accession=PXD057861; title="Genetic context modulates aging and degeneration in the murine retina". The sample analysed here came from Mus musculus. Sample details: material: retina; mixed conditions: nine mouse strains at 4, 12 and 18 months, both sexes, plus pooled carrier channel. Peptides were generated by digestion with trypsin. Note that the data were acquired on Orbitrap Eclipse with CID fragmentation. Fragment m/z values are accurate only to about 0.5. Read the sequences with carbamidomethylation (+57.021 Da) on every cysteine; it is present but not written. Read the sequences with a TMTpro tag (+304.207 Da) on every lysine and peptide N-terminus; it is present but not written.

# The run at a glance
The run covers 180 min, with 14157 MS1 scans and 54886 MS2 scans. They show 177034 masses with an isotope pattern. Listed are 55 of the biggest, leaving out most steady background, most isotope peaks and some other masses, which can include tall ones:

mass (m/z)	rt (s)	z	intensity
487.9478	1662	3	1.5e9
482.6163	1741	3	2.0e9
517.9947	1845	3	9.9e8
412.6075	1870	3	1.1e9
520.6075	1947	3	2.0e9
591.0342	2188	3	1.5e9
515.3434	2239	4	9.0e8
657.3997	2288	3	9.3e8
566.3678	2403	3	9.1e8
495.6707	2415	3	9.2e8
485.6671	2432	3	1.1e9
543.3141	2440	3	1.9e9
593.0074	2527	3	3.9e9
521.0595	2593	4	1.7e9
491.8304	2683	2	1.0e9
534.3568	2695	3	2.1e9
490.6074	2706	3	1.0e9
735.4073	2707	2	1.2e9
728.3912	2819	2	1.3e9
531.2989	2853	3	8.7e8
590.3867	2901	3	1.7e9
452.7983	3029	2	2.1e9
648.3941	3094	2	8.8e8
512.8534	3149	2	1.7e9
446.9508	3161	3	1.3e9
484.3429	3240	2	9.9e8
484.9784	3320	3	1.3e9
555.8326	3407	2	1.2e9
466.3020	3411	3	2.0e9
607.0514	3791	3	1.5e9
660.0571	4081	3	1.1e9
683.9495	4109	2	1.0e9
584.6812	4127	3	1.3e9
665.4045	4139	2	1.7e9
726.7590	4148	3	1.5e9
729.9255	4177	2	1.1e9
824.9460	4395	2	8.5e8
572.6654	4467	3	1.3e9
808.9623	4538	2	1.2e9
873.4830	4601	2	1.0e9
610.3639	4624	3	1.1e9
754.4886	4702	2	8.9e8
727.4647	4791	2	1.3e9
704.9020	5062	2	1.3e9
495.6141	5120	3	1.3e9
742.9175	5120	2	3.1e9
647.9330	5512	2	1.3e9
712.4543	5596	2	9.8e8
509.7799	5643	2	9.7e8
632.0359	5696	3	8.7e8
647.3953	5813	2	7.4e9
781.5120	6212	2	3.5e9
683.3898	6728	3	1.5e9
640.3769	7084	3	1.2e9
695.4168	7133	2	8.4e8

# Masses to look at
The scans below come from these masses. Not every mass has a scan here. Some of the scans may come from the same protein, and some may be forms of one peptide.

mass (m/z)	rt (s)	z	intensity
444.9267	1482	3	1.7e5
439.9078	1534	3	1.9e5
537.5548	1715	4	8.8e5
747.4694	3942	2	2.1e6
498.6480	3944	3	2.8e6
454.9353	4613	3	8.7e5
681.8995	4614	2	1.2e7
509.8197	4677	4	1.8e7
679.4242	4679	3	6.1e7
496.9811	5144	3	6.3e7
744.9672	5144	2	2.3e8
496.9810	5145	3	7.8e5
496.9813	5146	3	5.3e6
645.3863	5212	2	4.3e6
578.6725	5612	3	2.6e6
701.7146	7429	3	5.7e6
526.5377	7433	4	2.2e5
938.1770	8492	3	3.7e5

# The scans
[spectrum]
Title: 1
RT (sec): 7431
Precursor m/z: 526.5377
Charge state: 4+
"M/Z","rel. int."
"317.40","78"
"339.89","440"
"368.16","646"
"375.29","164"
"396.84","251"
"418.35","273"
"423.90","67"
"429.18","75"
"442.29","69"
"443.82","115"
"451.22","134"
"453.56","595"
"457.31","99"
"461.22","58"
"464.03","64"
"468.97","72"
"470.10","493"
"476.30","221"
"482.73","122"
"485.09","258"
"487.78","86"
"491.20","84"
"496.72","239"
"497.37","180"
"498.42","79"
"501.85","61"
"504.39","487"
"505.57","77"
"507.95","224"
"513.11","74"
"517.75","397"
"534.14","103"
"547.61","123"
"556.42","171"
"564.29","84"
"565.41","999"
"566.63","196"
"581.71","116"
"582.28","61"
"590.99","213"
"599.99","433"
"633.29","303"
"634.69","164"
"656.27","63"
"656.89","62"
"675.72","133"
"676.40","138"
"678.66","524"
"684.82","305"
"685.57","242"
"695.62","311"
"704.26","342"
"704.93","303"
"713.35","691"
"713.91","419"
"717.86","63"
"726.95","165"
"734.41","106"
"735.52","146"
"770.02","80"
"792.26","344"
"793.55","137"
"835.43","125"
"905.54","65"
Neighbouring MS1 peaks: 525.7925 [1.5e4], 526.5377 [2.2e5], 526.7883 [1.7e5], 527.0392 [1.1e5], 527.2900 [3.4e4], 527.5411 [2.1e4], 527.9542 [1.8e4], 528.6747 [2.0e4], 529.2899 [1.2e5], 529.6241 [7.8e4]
Suggested sequence: LFIGGLSFETTEESLR (confident, 99%)
Protein: Heterogeneous nuclear ribonucleoproteins A2/B1 (Hnrnpa2b1, O88569)
Peaks accounted for:
375.29  y3
504.39  y4
633.29  y5
317.40  y5^2
734.41  y6
835.43  y7
482.73  y8^2
556.42  y9^2
599.99  y10^2
656.27  y11^2
684.82  y12^2
713.35  y13^2
770.02  y14^2
418.35  b1
565.41  b2
678.66  b3
735.52  b4
905.54  b6
726.95  b11-H2O^2
505.57  y4 iso1

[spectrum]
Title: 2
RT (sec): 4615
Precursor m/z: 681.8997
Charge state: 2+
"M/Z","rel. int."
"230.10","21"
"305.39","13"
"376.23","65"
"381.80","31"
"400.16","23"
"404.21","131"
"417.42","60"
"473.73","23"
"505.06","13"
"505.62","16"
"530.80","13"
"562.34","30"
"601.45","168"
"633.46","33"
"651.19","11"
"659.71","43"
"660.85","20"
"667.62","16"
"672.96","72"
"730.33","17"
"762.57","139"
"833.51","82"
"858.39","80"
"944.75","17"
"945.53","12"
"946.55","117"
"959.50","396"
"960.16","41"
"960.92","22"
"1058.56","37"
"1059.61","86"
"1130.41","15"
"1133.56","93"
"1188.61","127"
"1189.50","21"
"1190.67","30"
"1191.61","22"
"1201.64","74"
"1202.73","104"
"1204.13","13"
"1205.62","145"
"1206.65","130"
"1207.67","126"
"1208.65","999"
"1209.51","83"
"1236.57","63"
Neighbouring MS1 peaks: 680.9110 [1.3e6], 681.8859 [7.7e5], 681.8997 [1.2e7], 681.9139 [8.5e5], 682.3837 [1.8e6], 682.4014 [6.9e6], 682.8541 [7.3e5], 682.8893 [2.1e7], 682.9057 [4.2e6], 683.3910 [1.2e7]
Suggested sequence: VDNVTIIER (confident, 99%)
Protein: Spectrin beta chain, erythrocytic (Sptb, P15508)
Peaks accounted for:
417.42  y3
959.50  y8
404.21  b1
633.46  b3
833.51  b5
946.55  b6
1059.61  b7
1188.61  b8
400.16  y3-NH3
376.23  a1
672.96  prec-H2O^2
1189.50  b8 iso1

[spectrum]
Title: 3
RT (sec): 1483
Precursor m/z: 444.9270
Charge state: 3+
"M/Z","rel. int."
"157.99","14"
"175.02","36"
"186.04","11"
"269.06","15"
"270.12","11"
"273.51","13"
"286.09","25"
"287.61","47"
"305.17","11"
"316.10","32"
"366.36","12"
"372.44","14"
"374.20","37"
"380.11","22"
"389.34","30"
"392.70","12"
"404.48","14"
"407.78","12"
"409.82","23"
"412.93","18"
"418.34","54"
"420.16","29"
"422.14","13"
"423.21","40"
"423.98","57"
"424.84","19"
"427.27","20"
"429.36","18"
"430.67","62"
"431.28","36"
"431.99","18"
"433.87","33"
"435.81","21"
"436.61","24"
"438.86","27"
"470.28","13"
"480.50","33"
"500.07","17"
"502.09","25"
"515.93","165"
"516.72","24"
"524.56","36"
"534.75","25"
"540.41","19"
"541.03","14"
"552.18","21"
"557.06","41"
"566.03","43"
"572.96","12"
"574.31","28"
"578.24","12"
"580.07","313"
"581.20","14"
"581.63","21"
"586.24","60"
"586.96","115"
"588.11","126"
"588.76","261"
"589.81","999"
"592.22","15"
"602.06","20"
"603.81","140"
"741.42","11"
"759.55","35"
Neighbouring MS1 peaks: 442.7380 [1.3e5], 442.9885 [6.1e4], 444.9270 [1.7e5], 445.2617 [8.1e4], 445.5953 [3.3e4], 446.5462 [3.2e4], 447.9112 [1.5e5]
Suggested sequence: LRGQEAAQR (probable, 95%)
Protein: Nuclear mitotic apparatus protein 1 (Numa1, E9Q7G0)
Peaks accounted for:
374.20  y3
574.31  y5
418.34  b1
759.55  b4
480.50  b6^2
515.93  b7^2
580.07  b8^2

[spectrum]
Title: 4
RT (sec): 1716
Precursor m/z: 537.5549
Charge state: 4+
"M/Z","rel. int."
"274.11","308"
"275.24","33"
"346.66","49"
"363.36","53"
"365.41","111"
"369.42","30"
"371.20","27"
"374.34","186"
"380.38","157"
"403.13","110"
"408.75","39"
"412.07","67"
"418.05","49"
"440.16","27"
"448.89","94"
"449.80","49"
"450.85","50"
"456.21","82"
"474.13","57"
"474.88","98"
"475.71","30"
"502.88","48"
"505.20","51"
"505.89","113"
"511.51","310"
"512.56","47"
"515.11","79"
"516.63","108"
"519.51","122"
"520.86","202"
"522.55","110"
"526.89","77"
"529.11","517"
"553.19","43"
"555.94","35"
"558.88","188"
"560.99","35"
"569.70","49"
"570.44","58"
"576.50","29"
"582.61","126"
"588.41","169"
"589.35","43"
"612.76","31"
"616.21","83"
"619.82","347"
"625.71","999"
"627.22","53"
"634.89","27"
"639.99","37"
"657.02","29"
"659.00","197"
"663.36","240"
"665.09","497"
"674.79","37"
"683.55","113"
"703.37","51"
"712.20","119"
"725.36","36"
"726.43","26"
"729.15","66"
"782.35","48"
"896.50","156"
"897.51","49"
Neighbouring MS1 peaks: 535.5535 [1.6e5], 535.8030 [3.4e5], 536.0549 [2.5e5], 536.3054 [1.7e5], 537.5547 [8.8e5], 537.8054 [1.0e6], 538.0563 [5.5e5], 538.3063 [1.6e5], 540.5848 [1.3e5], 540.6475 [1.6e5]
Suggested sequence: KYHTINGHNAEVR (confident, 99%)
Protein: Heterogeneous nuclear ribonucleoproteins A2/B1 (Hnrnpa2b1, O88569)
Peaks accounted for:
274.11  y2
403.13  y3
474.13  y4
588.41  y5
725.36  y6
363.36  y6^2
782.35  y7
896.50  y8
448.89  y8^2
555.94  y10^2
519.51  b3^2
683.55  b6^2
712.20  b7^2
520.86  b8^3
558.88  b9^3
582.61  b10^3
625.71  b11^3
456.21  y4-H2O or b6^3
589.35  y5 iso1
897.51  y8 iso1

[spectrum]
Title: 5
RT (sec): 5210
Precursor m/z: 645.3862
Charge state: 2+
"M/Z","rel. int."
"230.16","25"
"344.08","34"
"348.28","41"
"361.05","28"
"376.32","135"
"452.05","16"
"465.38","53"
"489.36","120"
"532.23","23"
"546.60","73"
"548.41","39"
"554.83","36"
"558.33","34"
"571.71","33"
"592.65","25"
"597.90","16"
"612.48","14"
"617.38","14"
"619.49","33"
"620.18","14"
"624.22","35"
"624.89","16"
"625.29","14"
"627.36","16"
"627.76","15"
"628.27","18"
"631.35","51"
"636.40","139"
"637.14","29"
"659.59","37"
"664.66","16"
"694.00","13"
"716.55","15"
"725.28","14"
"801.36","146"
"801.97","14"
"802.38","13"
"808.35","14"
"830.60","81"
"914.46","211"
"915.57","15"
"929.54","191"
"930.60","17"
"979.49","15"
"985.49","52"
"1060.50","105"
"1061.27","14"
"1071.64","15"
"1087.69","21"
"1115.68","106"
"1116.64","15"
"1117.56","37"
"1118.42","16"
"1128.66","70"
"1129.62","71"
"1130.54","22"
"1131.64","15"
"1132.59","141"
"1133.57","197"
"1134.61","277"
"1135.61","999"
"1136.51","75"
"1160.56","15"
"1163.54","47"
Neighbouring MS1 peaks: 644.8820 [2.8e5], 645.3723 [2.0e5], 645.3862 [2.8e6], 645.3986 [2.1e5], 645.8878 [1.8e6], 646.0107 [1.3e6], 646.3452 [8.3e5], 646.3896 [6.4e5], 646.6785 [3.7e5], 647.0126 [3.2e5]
Suggested sequence: AIGLGNVWR (confident, 99%)
Protein: Sodium- and chloride-dependent GABA transporter 1 (Slc6a1, P31648)
Peaks accounted for:
361.05  y2
631.35  y5
801.36  y7
914.46  y8
376.32  b1
489.36  b2
546.60  b3
659.59  b4
830.60  b6
929.54  b7
1115.68  b8
344.08  y2-NH3
348.28  a1
1087.69  a8
636.40  prec-H2O^2
915.57  y8 iso1
930.60  b7 iso1
1116.64  b8 iso1

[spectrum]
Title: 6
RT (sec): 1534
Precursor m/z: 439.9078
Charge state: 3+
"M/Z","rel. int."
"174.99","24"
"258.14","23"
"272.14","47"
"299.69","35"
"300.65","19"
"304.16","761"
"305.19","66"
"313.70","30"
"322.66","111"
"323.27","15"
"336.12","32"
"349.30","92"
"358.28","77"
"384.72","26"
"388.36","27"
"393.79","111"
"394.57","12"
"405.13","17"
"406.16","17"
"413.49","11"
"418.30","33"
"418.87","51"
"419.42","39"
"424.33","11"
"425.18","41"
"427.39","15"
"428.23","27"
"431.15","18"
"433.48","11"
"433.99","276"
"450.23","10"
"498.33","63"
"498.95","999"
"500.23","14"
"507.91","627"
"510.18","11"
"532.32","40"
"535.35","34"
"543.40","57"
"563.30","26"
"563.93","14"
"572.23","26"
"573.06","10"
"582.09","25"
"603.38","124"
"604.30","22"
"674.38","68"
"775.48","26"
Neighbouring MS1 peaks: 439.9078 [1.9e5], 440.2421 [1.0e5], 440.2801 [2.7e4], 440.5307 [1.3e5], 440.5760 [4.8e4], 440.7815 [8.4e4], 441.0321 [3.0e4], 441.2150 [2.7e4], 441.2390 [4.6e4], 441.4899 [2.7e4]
Suggested sequence: THTAAIDER (confident, 99%)
Protein: Serine/threonine-protein kinase Nek9 (Nek9, Q8K1R7)
Peaks accounted for:
304.16  y2
532.32  y4
603.38  y5
674.38  y6
775.48  y7
388.36  y7^2
543.40  b2
322.66  b3^2
358.28  b4^2
393.79  b5^2
507.91  b7^2
349.30  b4-H2O^2
498.95  b7-H2O^2
433.99  prec-H2O^3
604.30  y5 iso1

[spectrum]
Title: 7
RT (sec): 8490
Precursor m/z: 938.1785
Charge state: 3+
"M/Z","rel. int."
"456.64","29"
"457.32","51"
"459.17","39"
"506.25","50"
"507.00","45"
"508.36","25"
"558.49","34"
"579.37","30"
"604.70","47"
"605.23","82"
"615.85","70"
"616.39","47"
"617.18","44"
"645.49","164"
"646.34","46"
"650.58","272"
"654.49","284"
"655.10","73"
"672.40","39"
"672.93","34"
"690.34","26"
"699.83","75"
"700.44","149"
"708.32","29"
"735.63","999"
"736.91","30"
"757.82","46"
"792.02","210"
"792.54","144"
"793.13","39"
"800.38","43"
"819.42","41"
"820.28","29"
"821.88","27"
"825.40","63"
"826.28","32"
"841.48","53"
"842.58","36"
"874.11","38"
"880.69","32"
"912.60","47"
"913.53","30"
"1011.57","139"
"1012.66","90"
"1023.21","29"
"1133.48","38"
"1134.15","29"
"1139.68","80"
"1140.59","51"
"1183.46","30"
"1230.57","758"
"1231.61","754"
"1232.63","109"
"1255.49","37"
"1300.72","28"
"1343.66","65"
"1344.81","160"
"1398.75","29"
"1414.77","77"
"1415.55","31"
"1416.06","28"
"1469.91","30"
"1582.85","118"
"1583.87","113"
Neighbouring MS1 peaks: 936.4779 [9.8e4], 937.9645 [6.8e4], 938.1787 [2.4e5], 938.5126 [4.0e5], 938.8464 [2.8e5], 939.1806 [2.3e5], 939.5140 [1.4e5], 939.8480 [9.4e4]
Suggested sequence: GIGLPVAVQCVALPWQEELCLR (confident, 99%)
Protein: Fatty-acid amide hydrolase 1 (Faah, O08914)
Peaks accounted for:
690.34  y5
819.42  y6
1133.48  y8
1230.57  y9
615.85  y9^2
1343.66  y10
1414.77  y11
645.49  b4
841.48  b6
912.60  b7
1011.57  b8
1139.68  b9
650.58  b10^2
1398.75  b11
1469.91  b12
735.63  b12^2
1582.85  b13
792.02  b13^2
457.32  b2-H2O
646.34  b4 iso1
842.58  b6 iso1
913.53  b7 iso1
1012.66  b8 iso1
1140.59  b9 iso1
1583.87  b13 iso1

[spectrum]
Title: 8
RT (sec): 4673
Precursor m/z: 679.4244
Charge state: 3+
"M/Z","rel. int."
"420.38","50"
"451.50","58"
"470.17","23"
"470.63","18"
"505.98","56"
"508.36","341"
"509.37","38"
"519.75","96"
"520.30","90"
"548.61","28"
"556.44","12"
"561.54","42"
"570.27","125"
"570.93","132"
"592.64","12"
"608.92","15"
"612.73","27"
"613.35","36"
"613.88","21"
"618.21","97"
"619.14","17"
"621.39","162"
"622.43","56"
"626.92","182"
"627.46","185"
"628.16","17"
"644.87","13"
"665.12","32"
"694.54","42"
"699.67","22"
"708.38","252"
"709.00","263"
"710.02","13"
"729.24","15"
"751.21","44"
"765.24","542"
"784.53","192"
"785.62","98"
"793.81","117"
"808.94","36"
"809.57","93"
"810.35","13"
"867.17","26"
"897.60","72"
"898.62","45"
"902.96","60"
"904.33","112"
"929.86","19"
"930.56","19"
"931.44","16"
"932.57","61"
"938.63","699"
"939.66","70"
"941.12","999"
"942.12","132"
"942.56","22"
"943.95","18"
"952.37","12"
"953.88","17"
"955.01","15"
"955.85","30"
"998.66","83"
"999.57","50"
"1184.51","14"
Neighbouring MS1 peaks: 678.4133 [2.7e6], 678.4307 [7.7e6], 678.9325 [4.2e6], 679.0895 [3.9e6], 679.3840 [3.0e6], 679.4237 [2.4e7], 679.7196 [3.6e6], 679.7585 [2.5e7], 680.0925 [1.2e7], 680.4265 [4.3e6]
Suggested sequence: DKSVTIYLGK (confident, 99%)
Protein: S-arrestin (Sag, P20443)
Peaks accounted for:
451.50  y1
508.36  y2
621.39  y3
784.53  y4
897.60  y5
998.66  y6
420.38  b1
519.75  b4^2
570.27  b5^2
626.92  b6^2
708.38  b7^2
765.24  b8^2
793.81  b9^2
618.21  b6-H2O^2
509.37  y2 iso1
622.43  y3 iso1
785.62  y4 iso1
898.62  y5 iso1
999.57  y6 iso1

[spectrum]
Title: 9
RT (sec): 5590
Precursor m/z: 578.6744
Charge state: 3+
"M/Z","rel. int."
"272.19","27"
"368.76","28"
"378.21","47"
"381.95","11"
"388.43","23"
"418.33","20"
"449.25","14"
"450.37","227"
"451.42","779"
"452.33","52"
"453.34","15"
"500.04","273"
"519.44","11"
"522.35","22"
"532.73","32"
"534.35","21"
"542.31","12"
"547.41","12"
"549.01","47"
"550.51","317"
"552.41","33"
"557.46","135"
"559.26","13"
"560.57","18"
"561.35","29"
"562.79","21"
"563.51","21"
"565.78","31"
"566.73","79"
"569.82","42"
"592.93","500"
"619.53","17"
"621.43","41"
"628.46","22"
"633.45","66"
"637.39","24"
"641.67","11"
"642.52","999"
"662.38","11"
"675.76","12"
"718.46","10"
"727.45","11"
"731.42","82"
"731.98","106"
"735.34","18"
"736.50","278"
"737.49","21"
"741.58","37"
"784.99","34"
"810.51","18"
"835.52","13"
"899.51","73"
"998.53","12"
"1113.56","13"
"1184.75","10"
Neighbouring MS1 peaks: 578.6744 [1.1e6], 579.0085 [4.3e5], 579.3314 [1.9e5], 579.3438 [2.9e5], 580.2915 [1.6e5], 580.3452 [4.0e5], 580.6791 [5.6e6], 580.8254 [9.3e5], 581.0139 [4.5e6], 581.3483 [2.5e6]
Suggested sequence: FANVYVDAVK (confident, 99%)
Protein: Apolipoprotein A-I (Apoa1, Q00623)
Peaks accounted for:
451.42  y1
550.51  y2
621.43  y3
835.52  y5
452.33  b1
637.39  b3
899.51  b5
450.37  b5^2
557.46  b7^2
592.93  b8^2
642.52  b9^2
500.04  y6^2 or b6^2
736.50  y4 or b4
453.34  b1 iso1

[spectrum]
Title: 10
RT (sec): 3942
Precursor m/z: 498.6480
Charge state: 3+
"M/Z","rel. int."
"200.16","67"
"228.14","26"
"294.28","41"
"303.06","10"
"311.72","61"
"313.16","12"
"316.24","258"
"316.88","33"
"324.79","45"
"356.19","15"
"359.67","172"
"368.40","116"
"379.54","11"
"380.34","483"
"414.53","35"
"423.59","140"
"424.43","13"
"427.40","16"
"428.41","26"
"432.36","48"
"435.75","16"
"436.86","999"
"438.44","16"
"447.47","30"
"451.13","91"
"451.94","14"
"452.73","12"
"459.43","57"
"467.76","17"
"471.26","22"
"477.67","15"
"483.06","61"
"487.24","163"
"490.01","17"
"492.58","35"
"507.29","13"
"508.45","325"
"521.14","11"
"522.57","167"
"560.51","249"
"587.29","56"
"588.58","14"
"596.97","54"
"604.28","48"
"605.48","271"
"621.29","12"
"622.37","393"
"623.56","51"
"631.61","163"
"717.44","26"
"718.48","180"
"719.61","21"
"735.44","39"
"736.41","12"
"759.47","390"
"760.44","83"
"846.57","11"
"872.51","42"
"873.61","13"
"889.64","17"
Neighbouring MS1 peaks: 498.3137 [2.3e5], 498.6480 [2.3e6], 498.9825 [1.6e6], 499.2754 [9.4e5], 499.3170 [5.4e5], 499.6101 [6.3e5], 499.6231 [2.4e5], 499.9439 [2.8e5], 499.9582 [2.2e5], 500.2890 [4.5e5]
Suggested sequence: AAIAQLNGK (confident, 99%)
Protein: RNA-binding protein 14 (Rbm14, Q8C2Q3)
Peaks accounted for:
451.13  y1
508.45  y2
622.37  y3
311.72  y3^2
735.44  y4
368.40  y4^2
432.36  y5^2
447.47  b2
560.51  b3
631.61  b4
316.24  b4^2
759.47  b5
380.34  b5^2
872.51  b6
436.86  b6^2
522.57  b8^2
605.48  y3-NH3
718.48  y4-NH3
451.94  y1 iso1
623.56  y3 iso1
719.61  y4-NH3 iso1
736.41  y4 iso1
760.44  b5 iso1
873.61  b6 iso1

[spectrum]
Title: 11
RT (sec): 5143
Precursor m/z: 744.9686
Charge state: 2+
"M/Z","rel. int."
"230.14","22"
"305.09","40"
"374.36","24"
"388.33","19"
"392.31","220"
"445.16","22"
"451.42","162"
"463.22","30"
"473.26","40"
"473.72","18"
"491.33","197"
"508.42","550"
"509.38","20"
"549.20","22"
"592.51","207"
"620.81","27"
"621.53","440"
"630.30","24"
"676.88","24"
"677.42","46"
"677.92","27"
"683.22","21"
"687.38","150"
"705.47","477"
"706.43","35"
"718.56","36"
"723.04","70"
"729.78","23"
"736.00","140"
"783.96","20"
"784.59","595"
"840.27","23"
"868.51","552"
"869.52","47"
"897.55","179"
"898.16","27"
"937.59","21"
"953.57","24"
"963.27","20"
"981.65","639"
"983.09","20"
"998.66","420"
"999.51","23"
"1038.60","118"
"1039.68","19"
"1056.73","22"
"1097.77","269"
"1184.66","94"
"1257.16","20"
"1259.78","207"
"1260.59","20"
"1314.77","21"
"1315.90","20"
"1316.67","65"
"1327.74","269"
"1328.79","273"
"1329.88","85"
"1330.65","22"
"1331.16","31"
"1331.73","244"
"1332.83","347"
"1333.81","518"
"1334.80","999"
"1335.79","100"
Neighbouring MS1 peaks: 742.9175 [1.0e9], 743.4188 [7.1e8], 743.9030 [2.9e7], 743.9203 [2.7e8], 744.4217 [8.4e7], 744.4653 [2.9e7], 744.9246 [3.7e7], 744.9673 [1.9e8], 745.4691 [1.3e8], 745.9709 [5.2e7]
Compared with scan 8, the neutral mass is about 547.33 Da lighter. The peaks in common include scan 8's y1, y2, y3, y4, y5 and y6.
Suggested sequence: SVTIYLGK (confident, 99%)
Protein: S-arrestin (Sag, P20443)
Peaks accounted for:
451.42  y1
508.42  y2
621.53  y3
784.59  y4
897.55  y5
998.66  y6
1097.77  y7
392.31  b1
491.33  b2
592.51  b3
705.47  b4
868.51  b5
981.65  b6
1038.60  b7
473.26  b2-H2O
687.38  b4-H2O
677.42  a4
953.57  a6
736.00  prec-H2O^2
509.38  y2 iso1
706.43  b4 iso1
869.52  b5 iso1
999.51  y6 iso1
1039.68  b7 iso1

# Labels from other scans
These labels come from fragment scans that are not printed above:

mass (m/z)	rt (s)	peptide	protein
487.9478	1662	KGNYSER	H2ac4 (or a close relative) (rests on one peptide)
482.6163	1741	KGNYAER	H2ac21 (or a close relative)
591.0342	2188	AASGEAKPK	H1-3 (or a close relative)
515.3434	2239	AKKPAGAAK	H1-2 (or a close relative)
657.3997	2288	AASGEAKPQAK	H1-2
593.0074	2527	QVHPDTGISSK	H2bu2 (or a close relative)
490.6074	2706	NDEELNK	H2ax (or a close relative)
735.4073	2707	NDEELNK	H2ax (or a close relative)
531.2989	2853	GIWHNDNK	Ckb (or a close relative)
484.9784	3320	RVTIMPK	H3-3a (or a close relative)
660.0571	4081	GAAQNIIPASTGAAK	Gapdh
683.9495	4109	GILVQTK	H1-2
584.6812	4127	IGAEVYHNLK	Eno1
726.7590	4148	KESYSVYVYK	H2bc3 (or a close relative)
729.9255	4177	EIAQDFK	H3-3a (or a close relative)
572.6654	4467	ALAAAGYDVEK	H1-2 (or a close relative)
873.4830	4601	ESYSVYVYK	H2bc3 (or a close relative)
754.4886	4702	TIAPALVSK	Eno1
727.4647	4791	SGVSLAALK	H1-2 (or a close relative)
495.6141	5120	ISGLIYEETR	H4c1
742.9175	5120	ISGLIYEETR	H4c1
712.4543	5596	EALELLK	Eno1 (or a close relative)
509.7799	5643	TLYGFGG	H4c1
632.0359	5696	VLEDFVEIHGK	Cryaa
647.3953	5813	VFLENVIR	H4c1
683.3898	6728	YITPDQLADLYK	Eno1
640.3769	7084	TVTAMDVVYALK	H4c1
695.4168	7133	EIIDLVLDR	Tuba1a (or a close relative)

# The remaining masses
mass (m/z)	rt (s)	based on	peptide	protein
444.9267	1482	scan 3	LRGQEAAQR	Numa1
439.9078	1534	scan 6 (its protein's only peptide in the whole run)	THTAAIDER	Nek9 (rests on one peptide)
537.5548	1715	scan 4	KYHTINGHNAEVR	Hnrnpa2b1
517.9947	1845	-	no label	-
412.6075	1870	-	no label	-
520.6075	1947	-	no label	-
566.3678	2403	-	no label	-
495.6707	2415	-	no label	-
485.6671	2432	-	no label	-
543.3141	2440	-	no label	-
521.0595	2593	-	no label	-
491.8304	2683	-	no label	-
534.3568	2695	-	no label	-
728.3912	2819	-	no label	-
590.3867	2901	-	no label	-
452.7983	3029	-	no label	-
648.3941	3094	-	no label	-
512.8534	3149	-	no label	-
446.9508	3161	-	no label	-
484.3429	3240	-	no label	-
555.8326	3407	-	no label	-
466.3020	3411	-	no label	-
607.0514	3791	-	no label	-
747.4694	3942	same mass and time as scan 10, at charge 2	AAIAQLNGK	Rbm14
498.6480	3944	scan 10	AAIAQLNGK	Rbm14
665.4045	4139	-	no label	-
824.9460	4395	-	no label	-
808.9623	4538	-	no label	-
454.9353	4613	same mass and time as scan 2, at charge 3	VDNVTIIER	Sptb
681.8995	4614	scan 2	VDNVTIIER	Sptb
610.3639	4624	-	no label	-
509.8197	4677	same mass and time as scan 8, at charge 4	DKSVTIYLGK	Sag
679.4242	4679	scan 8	DKSVTIYLGK	Sag
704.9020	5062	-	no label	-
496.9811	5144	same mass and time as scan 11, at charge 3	SVTIYLGK	Sag
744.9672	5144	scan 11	SVTIYLGK	Sag
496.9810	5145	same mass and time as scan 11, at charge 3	SVTIYLGK	Sag
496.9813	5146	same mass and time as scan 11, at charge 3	SVTIYLGK	Sag
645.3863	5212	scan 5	AIGLGNVWR	Slc6a1
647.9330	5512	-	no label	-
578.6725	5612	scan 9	FANVYVDAVK	Apoa1
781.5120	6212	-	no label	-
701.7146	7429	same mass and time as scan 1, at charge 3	LFIGGLSFETTEESLR	Hnrnpa2b1
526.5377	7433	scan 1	LFIGGLSFETTEESLR	Hnrnpa2b1
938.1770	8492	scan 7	GIGLPVAVQCVALPWQEELCLR	Faah

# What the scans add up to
- Scans 1 and 4: 2 peptides of Heterogeneous nuclear ribonucleoproteins A2/B1 (Hnrnpa2b1, O88569). These scans cover residues 23-38 and 173-185 of its 353 residues.
- Scans 8 and 11: 2 peptides of S-arrestin (Sag, P20443). These scans cover residues 20-29 of its 403 residues.